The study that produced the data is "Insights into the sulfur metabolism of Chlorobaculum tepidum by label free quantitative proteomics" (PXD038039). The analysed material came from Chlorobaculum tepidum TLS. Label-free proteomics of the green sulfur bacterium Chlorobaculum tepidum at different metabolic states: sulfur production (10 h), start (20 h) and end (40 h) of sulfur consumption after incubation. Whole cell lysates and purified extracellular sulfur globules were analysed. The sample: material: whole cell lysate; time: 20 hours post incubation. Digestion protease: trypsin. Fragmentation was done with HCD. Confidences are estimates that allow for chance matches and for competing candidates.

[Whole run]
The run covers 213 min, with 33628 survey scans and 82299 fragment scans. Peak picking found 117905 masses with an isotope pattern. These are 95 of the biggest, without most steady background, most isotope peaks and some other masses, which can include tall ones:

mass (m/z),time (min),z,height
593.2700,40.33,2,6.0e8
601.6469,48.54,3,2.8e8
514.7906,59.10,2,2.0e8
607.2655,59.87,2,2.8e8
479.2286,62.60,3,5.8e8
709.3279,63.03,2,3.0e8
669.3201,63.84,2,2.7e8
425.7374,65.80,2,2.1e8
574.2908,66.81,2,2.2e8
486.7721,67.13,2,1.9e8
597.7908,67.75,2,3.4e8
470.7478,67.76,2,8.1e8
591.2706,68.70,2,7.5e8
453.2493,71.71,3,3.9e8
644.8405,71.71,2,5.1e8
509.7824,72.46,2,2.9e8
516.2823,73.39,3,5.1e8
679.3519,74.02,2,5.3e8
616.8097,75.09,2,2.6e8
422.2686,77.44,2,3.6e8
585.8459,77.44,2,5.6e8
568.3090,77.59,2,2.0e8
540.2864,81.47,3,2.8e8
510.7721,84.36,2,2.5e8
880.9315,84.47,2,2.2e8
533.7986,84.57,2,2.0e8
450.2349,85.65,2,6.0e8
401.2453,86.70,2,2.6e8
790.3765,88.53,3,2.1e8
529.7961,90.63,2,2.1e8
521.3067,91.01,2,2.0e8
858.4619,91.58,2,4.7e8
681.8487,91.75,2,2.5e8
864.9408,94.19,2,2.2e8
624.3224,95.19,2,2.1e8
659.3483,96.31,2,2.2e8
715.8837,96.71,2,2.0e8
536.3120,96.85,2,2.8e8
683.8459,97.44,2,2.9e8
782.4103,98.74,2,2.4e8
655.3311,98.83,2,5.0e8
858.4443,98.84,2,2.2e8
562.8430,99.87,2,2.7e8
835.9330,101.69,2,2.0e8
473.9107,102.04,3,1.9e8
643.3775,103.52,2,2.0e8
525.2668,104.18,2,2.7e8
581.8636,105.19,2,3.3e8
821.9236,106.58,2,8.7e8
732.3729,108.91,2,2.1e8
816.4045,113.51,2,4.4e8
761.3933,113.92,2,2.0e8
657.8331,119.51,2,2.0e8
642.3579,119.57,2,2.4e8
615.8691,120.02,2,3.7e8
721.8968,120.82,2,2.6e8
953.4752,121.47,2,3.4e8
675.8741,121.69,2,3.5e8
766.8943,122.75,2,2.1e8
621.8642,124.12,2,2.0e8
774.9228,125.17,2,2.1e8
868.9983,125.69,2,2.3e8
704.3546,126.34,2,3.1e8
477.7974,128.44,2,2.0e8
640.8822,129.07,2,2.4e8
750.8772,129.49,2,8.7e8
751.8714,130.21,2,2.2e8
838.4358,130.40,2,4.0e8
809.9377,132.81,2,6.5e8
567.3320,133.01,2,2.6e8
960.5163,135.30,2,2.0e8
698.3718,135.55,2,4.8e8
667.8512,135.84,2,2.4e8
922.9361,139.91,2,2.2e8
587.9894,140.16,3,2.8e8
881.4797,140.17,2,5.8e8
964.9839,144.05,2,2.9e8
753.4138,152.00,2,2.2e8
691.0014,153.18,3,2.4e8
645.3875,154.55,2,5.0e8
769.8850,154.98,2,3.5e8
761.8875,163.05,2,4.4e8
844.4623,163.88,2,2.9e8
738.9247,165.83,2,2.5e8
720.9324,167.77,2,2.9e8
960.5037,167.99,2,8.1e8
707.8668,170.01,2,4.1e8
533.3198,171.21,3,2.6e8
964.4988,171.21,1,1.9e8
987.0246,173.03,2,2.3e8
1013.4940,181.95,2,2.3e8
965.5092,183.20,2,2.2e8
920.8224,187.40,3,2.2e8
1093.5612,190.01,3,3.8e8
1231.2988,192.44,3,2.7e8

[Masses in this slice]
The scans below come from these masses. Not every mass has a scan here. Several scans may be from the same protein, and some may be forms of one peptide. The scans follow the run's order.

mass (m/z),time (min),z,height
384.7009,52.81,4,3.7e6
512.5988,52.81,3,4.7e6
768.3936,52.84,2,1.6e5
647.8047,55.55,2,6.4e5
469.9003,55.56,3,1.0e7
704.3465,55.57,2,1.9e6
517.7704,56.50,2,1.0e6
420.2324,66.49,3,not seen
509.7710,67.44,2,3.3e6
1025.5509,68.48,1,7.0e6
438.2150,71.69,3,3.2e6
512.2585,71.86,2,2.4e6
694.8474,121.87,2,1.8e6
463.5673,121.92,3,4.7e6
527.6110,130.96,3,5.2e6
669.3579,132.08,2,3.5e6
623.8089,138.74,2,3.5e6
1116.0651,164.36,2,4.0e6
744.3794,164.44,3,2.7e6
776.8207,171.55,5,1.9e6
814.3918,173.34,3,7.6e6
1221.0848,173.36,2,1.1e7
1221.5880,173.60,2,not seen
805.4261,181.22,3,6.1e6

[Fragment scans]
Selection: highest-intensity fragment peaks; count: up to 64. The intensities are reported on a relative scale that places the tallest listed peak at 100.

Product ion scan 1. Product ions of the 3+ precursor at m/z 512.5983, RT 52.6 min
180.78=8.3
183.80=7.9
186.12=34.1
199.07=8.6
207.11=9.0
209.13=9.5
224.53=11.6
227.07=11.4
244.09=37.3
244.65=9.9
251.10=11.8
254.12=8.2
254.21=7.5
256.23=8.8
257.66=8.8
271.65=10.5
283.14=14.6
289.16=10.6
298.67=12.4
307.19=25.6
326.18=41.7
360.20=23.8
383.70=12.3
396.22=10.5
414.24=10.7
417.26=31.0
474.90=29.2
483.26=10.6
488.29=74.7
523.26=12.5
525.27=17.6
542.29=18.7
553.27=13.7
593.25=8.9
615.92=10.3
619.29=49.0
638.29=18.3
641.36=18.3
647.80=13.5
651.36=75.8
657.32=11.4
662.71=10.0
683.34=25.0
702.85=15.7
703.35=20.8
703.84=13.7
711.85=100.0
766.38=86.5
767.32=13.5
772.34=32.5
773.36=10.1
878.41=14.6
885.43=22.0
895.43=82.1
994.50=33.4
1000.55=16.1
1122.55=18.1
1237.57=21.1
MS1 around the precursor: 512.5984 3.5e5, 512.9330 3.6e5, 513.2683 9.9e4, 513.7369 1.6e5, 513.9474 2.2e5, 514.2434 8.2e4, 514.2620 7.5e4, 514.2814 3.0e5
Proposed peptide: IGKDQVEDYANRK - 99%
Protein: Methionine synthase (metH, Q8KBD1)
Explained peaks:
711.85: y12++
766.38: y6
895.43: y7
651.36: y5
488.29: y4
619.29: y10++
326.18: y5++
244.09: internal DQ
186.12: internal GK
994.50: y8
417.26: y3
474.90: y12+++
683.34: y11++
885.43: b8
1237.57: y10
703.35: y12-NH3++
542.29: b5
641.36: b6
1122.55: y9
525.27: b5-NH3
702.85: y12-H2O++
878.41: y7-NH3
553.27: y9-NH3++
383.70: y6++
414.24: b4
396.22: b4-H2O
271.65: b5++
244.65: y4++
209.13: y3++

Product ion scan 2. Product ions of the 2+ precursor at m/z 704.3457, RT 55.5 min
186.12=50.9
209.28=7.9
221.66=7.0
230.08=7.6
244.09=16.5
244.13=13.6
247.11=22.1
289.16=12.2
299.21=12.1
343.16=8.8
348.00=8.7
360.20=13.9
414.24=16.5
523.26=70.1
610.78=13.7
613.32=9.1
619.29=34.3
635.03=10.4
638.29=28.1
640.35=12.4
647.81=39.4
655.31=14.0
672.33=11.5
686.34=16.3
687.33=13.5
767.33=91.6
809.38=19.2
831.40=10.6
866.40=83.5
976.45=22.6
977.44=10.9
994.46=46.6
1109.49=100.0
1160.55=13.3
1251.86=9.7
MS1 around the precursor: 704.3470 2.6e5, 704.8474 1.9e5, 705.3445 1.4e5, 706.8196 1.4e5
Against scan 1, this peptide measures about 128.10 Da lighter. The peaks in common include scan 1's b4. Shifted by that mass: that scan's y3 to 289.16 (y2 here), y4 to 360.20 (y3 here), y5 to 523.26 (y4 here), y6 to 638.29 (y5 here), y7 to 767.33 (y6 here).
Proposed peptide: IGKDQVEDYANR - 99%
Protein: Methionine synthase (metH, Q8KBD1)
Explained peaks:
1109.49: y9
767.33: y6
866.40: y7
523.26: y4
186.12: internal GK
994.46: y8
647.81: y11++
619.29: y10++
638.29: y5
976.45: y8-H2O
244.09: internal DQ
414.24: b4
360.20: y3
610.78: y10-NH3++
244.13: internal KD
289.16: y2
299.21: b3
977.44: y8-NH3
343.16: internal DQV

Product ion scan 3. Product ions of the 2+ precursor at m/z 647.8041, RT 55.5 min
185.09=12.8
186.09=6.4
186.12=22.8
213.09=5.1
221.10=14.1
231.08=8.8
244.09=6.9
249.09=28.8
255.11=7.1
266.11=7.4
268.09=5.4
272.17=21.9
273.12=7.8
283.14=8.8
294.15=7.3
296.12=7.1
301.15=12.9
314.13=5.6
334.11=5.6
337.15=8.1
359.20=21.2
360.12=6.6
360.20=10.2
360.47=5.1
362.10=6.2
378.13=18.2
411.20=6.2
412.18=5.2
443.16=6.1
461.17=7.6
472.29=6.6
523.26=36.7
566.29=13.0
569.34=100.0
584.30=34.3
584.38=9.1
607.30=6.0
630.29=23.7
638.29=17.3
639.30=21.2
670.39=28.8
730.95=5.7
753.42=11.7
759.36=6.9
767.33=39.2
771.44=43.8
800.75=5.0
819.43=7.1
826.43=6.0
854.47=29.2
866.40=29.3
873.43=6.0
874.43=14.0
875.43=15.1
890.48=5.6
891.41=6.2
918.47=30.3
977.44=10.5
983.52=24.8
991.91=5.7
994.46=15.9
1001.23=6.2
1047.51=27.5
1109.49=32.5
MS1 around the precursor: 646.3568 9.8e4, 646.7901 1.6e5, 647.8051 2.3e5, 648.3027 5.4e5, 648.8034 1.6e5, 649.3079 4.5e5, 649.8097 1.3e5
Relative to scan 2, the neutral mass is about 113.08 Da lighter. The two peak together, so the shorter may have broken off the longer in the ion source. The peaks in common include that scan's y3, y4, y5, y6, y7, y8 and y9. Shifted by that mass: that scan's b3 to 186.12 (b2 here), b4 to 301.15 (b3 here).
Proposed peptide: GKDQVEDYANR - 99%
Protein: Methionine synthase (metH, Q8KBD1)
Explained peaks:
767.33: y6
523.26: y4
1109.49: y9
866.40: y7
186.12: b2
639.30: precursor-NH3++
638.29: y5
994.46: y8
301.15: b3
977.44: y8-NH3
360.20: y3
283.14: b3-H2O
411.20: b4-H2O
412.18: b4-NH3

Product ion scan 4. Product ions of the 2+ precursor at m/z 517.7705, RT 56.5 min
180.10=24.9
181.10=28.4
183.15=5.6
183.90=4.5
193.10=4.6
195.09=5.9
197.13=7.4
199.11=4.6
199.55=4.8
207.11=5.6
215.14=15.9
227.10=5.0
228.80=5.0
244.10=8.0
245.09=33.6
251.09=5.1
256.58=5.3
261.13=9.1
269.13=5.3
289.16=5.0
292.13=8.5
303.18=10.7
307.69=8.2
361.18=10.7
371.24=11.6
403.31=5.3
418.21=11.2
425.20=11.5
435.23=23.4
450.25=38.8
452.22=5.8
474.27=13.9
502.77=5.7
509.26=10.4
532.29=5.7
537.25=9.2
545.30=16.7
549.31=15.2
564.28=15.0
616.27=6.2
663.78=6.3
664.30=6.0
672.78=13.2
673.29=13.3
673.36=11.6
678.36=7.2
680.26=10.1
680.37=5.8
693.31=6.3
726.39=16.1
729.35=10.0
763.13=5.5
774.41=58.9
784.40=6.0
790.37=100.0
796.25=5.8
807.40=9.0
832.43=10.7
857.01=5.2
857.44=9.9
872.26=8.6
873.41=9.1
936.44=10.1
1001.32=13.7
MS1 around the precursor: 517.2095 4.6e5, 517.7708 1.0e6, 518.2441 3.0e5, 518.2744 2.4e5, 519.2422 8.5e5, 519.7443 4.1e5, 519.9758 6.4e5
Proposed peptide: IM[+15.9949]TQALADR - 99%
Protein: Methionine synthase (metH, Q8KBD1)
Explained peaks:
774.41: y7
545.30: y5
474.27: y4
673.36: y6
361.18: y3
857.44: y8-CH4SO
261.13: b2
197.13: b2-CH4SO
452.22: y8-H2O++

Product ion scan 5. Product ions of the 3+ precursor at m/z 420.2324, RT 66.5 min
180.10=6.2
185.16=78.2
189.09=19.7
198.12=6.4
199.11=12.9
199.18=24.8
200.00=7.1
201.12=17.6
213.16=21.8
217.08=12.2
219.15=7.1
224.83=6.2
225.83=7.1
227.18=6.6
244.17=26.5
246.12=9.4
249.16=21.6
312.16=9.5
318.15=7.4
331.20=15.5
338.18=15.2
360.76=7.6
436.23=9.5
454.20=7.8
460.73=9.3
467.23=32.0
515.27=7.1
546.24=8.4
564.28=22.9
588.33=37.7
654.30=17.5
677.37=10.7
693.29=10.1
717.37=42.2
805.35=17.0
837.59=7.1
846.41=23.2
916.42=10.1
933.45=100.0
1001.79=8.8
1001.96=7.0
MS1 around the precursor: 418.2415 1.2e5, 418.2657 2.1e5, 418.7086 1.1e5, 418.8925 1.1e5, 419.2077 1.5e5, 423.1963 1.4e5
Proposed peptide: VLISEEGRPMK - 99%
Protein: TonB family protein (CT1583, Q8KC43)
Explained peaks:
933.45: y8
185.16: a2
717.37: y6
588.33: y5
467.23: y8++
199.18: internal LI-CO
846.41: y7
213.16: b2
189.09: internal SE-CO
201.12: internal IS
217.08: internal SE
916.42: y8-NH3
227.18: internal LI

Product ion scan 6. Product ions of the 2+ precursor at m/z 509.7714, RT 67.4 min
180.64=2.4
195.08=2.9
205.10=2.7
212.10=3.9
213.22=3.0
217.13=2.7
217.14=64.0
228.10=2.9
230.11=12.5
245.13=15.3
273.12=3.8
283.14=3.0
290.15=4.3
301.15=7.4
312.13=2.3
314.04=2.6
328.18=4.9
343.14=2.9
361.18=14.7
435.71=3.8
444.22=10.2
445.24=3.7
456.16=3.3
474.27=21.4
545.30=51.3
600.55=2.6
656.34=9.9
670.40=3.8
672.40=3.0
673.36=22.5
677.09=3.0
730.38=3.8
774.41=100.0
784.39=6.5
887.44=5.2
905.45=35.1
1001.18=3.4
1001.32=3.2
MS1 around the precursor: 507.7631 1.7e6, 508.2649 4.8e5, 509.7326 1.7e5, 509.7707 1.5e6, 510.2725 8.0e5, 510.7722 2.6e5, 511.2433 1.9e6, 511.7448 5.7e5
Relative to scan 4, this peptide measures about 16.00 Da lighter. Shared peaks include that scan's y3, y4, y5, y6 and y7. Moved by the same mass: that scan's b2 to 245.13.
Proposed peptide: IMTQALADR - 99%
Protein: Methionine synthase (metH, Q8KBD1)
Explained peaks:
774.41: y7
217.14: a2
545.30: y5
905.45: y8
673.36: y6
474.27: y4
245.13: b2
361.18: y3
230.11: internal TQ
444.22: y8-H2O++
656.34: y6-NH3
301.15: internal TQA
887.44: y8-H2O
328.18: y6-H2O++
290.15: y2
212.10: internal TQ-H2O
273.12: y2-NH3
283.14: internal TQA-H2O

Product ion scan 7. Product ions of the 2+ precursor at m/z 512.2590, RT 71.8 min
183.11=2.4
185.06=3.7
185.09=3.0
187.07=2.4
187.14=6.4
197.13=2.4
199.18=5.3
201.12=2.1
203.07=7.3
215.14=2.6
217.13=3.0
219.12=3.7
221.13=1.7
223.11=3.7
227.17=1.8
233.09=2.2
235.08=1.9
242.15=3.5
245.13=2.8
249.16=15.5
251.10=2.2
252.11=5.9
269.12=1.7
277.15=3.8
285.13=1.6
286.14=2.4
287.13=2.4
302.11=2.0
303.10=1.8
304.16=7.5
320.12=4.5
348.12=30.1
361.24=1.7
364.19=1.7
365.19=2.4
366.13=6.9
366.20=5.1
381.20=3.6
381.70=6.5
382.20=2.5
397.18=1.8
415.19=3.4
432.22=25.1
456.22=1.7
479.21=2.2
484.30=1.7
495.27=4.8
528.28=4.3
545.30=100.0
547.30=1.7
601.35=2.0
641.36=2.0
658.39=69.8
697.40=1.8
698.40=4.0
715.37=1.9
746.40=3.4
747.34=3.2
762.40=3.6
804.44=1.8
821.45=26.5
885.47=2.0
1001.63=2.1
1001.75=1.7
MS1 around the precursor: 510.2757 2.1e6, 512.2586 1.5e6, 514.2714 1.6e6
Proposed peptide: DSYILQER - 99%
Protein: Thiamine biosynthesis protein ThiS (thiS, Q8KEJ0)
Explained peaks:
545.30: y4
658.39: y5
348.12: b3-H2O
821.45: y6
432.22: y3
249.16: internal YI-CO
304.16: y2
203.07: b2
366.13: b3
199.18: internal IL-CO
528.28: y4-NH3
277.15: internal YI
223.11: internal SY-CO
185.06: b2-H2O
242.15: internal LQ
415.19: y3-NH3
287.13: y2-NH3
479.21: b4
251.10: internal SY
641.36: y5-NH3
227.17: internal IL
364.19: internal SYI

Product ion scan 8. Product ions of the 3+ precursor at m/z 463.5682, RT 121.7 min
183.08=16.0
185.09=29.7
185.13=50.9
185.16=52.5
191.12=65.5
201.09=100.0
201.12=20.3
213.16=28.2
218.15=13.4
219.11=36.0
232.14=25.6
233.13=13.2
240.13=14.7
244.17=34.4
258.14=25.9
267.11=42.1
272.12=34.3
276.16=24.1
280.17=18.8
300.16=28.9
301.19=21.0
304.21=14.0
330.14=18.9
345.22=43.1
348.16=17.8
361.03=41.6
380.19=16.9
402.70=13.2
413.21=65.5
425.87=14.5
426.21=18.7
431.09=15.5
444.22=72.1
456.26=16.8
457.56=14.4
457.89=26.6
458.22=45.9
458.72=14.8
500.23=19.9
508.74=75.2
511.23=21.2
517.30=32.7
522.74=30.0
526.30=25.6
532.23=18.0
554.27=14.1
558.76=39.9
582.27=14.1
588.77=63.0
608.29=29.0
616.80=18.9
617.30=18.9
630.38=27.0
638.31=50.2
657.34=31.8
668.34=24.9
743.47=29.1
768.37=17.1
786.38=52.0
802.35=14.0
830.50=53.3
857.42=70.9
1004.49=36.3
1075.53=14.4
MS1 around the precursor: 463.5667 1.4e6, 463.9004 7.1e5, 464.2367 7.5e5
Proposed peptide: LAEAFAEMLHEK - 99%
Protein: Methionine synthase (metH, Q8KBD1)
Explained peaks:
857.42: y7
413.21: y3
786.38: y6
185.13: b2
638.31: y11++
1004.49: y8
272.12: internal AEA
657.34: y5
457.89: precursor-NH3+++
258.14: y2-H2O
526.30: y4
276.16: y2
511.23: internal EMLH
330.14: internal EAF-H2O
426.21: y11+++ isotope
348.16: internal EAF
768.37: y6-H2O
380.19: internal LHE
425.87: y11+++
457.56: precursor-H2O+++
1075.53: y9

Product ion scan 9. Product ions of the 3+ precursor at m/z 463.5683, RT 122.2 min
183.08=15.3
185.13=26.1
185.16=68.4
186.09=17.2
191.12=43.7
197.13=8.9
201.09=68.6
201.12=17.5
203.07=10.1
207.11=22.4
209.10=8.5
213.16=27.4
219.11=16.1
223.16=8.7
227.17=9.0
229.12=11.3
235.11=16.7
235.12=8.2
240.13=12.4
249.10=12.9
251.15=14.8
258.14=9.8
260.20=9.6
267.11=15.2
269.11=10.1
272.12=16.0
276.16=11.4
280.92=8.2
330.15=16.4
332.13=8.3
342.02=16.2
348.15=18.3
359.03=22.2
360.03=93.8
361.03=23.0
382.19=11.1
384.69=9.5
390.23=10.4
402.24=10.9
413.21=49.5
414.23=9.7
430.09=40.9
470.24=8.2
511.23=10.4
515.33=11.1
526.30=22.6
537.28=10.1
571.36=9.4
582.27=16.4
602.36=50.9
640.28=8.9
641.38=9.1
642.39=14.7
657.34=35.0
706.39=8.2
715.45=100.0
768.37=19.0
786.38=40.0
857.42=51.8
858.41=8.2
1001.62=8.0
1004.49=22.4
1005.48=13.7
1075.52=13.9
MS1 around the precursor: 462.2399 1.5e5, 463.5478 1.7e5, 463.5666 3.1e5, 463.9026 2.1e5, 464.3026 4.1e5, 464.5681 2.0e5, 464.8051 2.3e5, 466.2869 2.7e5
Same precursor as scan 8. Shared peaks include scan 8's y2, y3, y4, y5, y6, y7, y8 and y9.
Proposed peptide: LAEAFAEMLHEK - 99%
Protein: Methionine synthase (metH, Q8KBD1)
Explained peaks:
857.42: y7
413.21: y3
786.38: y6
657.34: y5
185.13: b2
526.30: y4
207.11: y3++
1004.49: y8
768.37: y6-H2O
348.15: internal EAF
330.15: internal EAF-H2O
272.12: internal AEA
1075.52: y9
276.16: y2
382.19: internal MLH
511.23: internal EMLH
258.14: y2-H2O
384.69: y6-H2O++
332.13: internal AEM

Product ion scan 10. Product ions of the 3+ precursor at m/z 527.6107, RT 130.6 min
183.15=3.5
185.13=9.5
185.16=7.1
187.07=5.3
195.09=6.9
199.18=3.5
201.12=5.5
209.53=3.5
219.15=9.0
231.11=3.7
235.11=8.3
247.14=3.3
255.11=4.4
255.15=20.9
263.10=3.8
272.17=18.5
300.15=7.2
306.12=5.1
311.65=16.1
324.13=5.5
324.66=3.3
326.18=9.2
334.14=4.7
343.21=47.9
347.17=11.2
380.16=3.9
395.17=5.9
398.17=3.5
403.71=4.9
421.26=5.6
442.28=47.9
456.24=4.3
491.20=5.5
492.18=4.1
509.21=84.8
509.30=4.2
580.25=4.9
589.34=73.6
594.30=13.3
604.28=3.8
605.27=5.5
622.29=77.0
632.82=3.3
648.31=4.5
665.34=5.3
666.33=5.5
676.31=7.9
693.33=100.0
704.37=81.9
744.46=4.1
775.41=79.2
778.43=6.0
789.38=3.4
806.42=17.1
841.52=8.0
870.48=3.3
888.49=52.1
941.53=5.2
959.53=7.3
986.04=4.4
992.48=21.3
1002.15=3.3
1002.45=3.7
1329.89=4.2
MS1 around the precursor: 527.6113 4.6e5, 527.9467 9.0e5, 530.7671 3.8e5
Proposed peptide: HGEANLALADFVAPR - 99%
Protein: Methionine synthase (metH, Q8KBD1)
Explained peaks:
693.33: b7
509.21: b5
704.37: y6
775.41: y7
622.29: b6
589.34: y5
888.49: y8
442.28: y4
343.21: y3
992.48: b10
255.15: y2-NH3
272.17: y2
806.42: b8
311.65: b6++
594.30: a6
347.17: b7++
185.13: internal LA
326.18: y3-NH3
219.15: internal FV-CO
235.11: internal DF-CO
676.31: b7-NH3
959.53: y9
300.15: internal LAD
195.09: b2
395.17: b4
324.13: b3
605.27: b6-NH3
491.20: b5-H2O
665.34: a7
187.07: internal GE
941.53: y9-H2O
306.12: b3-H2O
403.71: b8++
334.14: internal ADF
255.11: b5++
492.18: b5-NH3
604.28: b6-H2O
263.10: internal DF
789.38: b8-NH3
870.48: y8-H2O
247.14: internal FV

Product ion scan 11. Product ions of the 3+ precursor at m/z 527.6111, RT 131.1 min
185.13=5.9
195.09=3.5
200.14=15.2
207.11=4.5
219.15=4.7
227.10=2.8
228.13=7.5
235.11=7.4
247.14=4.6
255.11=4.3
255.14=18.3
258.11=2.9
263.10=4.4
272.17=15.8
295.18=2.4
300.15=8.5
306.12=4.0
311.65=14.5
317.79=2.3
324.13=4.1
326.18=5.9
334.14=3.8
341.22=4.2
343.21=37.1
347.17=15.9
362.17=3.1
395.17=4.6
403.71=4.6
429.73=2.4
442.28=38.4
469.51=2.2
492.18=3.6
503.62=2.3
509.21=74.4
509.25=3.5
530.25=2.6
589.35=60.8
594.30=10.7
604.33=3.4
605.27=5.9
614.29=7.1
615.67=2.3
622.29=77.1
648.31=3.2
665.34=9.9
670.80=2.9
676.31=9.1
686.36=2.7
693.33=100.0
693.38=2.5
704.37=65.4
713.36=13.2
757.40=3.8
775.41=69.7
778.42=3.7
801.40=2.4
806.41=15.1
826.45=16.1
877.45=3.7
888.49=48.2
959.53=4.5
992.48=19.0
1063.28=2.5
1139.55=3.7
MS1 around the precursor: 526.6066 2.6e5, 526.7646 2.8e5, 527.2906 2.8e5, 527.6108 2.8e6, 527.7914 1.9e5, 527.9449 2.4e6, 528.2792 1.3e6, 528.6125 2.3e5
The same precursor as scan 10. Shared peaks include scan 10's y2, y3, y4, y5, y6, y7, y8 and y9.
Proposed peptide: HGEANLALADFVAPR - 99%
Protein: Methionine synthase (metH, Q8KBD1)
Explained peaks:
693.33: b7
622.29: b6
509.21: b5
775.41: y7
704.37: y6
589.35: y5
888.49: y8
442.28: y4
343.21: y3
992.48: b10
255.14: y2-NH3
347.17: b7++
272.17: y2
200.14: internal NL-CO
806.41: b8
311.65: b6++
594.30: a6
665.34: a7
676.31: b7-NH3
300.15: internal LAD
228.13: internal NL
235.11: internal DF-CO
605.27: b6-NH3
326.18: y3-NH3
185.13: internal LA
219.15: internal FV-CO
395.17: b4
247.14: internal FV
403.71: b8++
959.53: y9
263.10: internal DF
255.11: b5++
324.13: b3
306.12: b3-H2O
757.40: y7-H2O
334.14: internal ADF
877.45: b9
778.42: a8
1139.55: b11
492.18: b5-NH3
195.09: b2
362.17: internal DFV
258.11: internal GEA
686.36: y6-H2O
295.18: y5++

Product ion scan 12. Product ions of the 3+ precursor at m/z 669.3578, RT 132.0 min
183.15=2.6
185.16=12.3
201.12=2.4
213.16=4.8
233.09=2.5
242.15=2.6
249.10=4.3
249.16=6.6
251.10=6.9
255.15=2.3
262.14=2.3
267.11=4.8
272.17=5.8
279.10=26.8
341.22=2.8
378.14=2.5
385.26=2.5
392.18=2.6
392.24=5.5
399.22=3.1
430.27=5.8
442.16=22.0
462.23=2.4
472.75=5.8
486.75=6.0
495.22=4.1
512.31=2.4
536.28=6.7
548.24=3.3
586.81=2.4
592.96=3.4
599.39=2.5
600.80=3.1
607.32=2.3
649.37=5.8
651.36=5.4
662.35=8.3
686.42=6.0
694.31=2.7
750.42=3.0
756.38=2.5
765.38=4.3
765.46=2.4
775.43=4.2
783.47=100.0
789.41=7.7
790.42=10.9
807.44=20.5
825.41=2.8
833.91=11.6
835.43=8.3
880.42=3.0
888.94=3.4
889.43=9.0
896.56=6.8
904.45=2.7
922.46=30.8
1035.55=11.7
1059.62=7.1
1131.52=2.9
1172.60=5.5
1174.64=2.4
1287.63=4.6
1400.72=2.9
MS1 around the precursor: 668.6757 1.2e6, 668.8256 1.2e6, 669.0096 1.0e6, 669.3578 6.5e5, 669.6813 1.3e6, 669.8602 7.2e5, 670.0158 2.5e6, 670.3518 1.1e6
Proposed peptide: VEHEGAKEPRDLEGTLIL - 60%
Protein: CRISPR-associated endoribonuclease Cas2 (cas2, Q8KDC5), if the peptide is right
Explained peaks:
765.38: b14-H2O++
495.22: b4
880.42: b8
201.12: a2
Likely interfering peptide: VLQHEIDHLDGTLFVDR/3 at m/z 669.68, with b2 213.16, b3 341.22, y4 536.28, b5 607.32, y5 649.37, y6 750.42, y7 807.44, b7 835.43, y8 922.46, y9 1035.55, y10 1172.60, y11 1287.63, y12 1400.72

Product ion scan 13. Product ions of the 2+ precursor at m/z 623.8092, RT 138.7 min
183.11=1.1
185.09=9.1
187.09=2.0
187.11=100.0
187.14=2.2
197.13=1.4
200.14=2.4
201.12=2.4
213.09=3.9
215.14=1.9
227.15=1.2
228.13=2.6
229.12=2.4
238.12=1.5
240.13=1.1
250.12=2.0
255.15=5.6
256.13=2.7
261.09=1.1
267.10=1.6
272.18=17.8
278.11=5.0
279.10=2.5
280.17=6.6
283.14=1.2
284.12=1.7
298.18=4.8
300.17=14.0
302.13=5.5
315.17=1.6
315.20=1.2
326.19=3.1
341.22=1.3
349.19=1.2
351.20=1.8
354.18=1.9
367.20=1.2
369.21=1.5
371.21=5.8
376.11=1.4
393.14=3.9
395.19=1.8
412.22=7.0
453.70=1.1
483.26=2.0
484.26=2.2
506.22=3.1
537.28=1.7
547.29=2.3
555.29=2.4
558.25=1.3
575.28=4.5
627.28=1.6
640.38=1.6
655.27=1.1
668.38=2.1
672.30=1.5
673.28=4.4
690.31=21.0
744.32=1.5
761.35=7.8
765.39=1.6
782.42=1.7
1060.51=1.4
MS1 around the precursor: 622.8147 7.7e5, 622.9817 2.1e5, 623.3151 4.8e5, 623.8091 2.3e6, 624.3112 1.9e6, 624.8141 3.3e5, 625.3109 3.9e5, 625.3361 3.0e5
Proposed peptide: WLAPSLNYDPA - 99%
Protein: Methionine synthase (metH, Q8KBD1)
Explained peaks:
187.11: y2
690.31: internal PSLNYD
272.18: a2
300.17: b2
185.09: internal PS
761.35: y7-H2O
412.22: internal PSLN
280.17: internal PSL-H2O
371.21: b3
302.13: y3
278.11: internal NY
298.18: internal PSL
575.28: internal PSLNY
213.09: internal DP
393.14: internal NYD
506.22: internal LNYD
256.13: internal APS
228.13: internal LN
279.10: internal YD
201.12: internal SL
555.29: b5
668.38: b6
250.12: internal NY-CO
537.28: b5-H2O
284.12: y3-H2O
782.42: b7
765.39: b7-NH3
315.17: internal SLN
640.38: a6
238.12: internal APS-H2O
369.21: internal LAPS
1060.51: b9
183.11: internal SL-H2O

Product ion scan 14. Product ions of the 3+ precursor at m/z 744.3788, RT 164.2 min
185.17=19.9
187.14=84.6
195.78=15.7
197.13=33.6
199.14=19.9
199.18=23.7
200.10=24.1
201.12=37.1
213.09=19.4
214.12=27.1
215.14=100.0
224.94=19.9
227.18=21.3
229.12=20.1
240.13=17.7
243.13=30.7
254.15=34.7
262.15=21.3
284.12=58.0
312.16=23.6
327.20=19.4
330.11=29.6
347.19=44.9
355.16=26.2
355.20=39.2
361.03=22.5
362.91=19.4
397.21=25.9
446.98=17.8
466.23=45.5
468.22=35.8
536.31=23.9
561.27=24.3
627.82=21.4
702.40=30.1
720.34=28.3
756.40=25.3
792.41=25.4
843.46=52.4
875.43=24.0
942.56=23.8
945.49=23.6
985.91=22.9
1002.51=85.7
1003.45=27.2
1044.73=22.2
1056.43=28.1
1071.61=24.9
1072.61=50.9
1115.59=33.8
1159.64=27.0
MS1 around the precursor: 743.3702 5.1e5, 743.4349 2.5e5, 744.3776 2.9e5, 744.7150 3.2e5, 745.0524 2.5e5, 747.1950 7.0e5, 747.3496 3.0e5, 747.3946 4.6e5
Proposed peptide: ELWGYAPGEILGNEELIAEK - 90%
Protein: Methionine synthase (metH, Q8KBD1)
Explained peaks:
215.14: a2
1002.51: y9
284.12: internal PGE
347.19: y3
468.22: b4-H2O
1115.59: y10
243.13: b2
702.40: y6
720.34: b6
1003.45: b9
355.16: internal APGE
397.21: internal PGEI
756.40: y14++
945.49: y8

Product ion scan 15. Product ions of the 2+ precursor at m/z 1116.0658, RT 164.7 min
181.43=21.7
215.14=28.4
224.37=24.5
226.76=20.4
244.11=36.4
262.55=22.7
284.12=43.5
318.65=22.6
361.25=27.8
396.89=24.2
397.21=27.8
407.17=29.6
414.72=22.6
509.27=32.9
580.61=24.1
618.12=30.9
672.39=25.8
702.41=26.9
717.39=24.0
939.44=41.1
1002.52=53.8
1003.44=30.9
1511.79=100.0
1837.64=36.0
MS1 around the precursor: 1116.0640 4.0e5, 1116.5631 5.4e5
Same neutral mass as scan 14, in a different charge state. The peaks in common include that scan's b9, y6 and y9.
Proposed peptide: ELWGYAPGEILGNEELIAEK - 60%
Protein: Methionine synthase (metH, Q8KBD1), if the peptide is right
Explained peaks:
1511.79: y14
1002.52: y9
284.12: internal PGE
1003.44: b9
407.17: internal WGY
215.14: a2
397.21: internal PGEI
702.41: y6

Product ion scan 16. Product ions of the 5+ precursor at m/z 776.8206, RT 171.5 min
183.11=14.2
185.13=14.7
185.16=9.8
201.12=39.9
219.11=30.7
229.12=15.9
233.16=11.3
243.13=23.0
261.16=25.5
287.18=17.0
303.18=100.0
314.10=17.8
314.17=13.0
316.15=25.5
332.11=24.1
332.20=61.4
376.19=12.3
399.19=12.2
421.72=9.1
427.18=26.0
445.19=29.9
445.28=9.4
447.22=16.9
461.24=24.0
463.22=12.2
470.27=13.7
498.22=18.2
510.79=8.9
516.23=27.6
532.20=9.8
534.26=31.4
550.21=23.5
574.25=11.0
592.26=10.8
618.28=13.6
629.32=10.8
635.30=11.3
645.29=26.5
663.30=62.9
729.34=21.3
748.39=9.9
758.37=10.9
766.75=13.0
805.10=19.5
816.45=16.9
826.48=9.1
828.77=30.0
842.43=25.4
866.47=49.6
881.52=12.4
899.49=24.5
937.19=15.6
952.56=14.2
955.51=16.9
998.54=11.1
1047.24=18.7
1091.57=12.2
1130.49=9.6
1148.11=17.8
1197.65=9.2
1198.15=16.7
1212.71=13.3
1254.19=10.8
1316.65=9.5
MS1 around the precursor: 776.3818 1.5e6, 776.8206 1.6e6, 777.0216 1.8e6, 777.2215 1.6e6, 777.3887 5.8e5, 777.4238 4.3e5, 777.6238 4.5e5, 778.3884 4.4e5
Proposed peptide: EVPAGSTVSELLVIADADRQPVAVVVNEHIVRPDQR isolated at M+1 - 90%
Protein: Thiamine biosynthesis protein ThiS (thiS, Q8KEJ0)
Explained peaks:
303.18: y2
866.47: y23+++
201.12: a2
828.77: y22+++
316.15: internal VSE
899.49: y24+++
805.10: y21+++
816.45: y14++
229.12: b2
937.19: y25+++
766.75: y20+++
510.79: y8++

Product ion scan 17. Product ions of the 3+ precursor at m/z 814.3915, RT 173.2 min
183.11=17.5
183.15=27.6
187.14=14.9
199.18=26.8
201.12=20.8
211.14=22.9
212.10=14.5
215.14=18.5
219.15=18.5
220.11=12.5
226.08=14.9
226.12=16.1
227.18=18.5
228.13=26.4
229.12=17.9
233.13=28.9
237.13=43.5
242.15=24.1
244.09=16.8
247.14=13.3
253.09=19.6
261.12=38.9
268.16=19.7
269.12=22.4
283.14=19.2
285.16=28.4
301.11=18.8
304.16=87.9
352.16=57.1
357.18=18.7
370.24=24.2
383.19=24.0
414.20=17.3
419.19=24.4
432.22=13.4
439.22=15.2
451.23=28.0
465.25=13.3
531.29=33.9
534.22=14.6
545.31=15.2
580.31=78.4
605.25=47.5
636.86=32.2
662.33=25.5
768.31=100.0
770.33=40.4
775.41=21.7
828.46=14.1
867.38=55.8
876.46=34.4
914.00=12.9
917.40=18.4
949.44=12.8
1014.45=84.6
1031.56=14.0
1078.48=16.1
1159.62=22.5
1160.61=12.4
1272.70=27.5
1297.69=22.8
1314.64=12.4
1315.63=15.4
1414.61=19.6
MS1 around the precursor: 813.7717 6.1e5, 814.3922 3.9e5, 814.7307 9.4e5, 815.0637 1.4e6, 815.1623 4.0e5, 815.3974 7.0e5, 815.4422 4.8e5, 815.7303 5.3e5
Proposed peptide: GVAGIFPANSIGDDIFVYADDER - 98%
Protein: Methionine synthase (metH, Q8KBD1)
Explained peaks:
768.31: y6
304.16: y2
1014.45: y8
867.38: y7
605.25: y5
285.16: b4
228.13: b3
419.19: y3
242.15: internal AGI
1414.61: y12
283.14: internal PAN
545.31: b6
534.22: y4

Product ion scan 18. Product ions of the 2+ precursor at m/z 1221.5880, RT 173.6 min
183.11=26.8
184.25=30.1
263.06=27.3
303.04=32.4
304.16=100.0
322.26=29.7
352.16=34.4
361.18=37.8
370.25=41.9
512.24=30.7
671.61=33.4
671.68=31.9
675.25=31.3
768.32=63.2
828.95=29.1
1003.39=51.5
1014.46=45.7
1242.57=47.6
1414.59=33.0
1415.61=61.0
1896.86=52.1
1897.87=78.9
Proposed peptide: GVAGIFPANSIGDDIFVYADDER isolated at M+1 - 90%
Protein: Methionine synthase (metH, Q8KBD1)
Explained peaks:
304.16: y2
1897.87: y17 isotope
768.32: y6
1896.86: y17
1242.57: y10
1014.46: y8

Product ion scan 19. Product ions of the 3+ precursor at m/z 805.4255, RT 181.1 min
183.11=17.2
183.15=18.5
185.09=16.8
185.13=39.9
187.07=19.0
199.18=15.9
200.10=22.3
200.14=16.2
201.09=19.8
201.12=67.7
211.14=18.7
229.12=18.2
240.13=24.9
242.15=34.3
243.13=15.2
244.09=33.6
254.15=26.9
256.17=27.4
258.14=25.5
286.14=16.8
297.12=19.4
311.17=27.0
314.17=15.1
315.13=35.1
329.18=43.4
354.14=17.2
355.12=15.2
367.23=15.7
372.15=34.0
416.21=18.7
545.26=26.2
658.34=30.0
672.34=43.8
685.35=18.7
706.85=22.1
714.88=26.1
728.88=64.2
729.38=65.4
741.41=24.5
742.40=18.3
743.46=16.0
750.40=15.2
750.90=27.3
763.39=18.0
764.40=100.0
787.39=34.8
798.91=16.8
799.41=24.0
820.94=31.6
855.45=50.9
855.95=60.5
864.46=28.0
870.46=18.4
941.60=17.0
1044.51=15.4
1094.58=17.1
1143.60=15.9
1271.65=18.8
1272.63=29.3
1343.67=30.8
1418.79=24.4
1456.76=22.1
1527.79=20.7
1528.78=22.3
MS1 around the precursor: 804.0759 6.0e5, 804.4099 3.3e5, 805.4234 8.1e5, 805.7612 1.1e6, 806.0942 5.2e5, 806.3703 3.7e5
Proposed peptide: unassigned

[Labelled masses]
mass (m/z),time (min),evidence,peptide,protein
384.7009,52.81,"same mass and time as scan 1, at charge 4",IGKDQVEDYANRK,metH
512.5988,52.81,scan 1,IGKDQVEDYANRK,metH
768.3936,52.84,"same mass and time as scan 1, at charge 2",IGKDQVEDYANRK,metH
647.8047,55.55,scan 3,GKDQVEDYANR,metH
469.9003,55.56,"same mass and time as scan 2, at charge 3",IGKDQVEDYANR,metH
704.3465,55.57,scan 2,IGKDQVEDYANR,metH
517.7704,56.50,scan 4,IM[+15.9949]TQALADR,metH
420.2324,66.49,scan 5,VLISEEGRPMK,TonB family protein (Q8KC43)
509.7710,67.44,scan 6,IMTQALADR,metH
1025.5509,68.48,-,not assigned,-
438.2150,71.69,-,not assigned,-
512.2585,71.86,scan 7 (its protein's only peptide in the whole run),DSYILQER,thiS (rests on one peptide)
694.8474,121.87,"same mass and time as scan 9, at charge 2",LAEAFAEMLHEK,metH
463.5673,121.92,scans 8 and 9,LAEAFAEMLHEK,metH
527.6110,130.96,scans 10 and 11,HGEANLALADFVAPR,metH
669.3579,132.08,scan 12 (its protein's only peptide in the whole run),VEHEGAKEPRDLEGTLIL (uncertain),"cas2, if the peptide is right (rests on one peptide)"
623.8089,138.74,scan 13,WLAPSLNYDPA,metH
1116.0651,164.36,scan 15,ELWGYAPGEILGNEELIAEK (uncertain),"metH, if the peptide is right"
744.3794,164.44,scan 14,ELWGYAPGEILGNEELIAEK,metH
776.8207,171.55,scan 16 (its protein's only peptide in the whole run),EVPAGSTVSELLVIADADRQPVAVVVNEHIVRPDQR isolated at M+1,thiS (rests on one peptide)
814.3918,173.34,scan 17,GVAGIFPANSIGDDIFVYADDER,metH
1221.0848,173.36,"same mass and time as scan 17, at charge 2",GVAGIFPANSIGDDIFVYADDER,metH
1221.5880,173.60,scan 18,GVAGIFPANSIGDDIFVYADDER isolated at M+1,metH
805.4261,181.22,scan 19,not assigned,-

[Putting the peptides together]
- Scans 1, 2, 3, 4, 6, 8, 9, 10, 11, 13, 14, 17 and 18: 9 peptides of Methionine synthase (metH, Q8KBD1). These scans cover residues 998-1020, 1037-1051, 1087-1107, 1111-1130, 1196-1208 and 1218-1228 of its 1228 residues. Scan 15 may belong here too.
- Scans 7 and 16: 2 peptides of Thiamine biosynthesis protein ThiS (thiS, Q8KEJ0). These scans cover residues 50-93 of its 105 residues.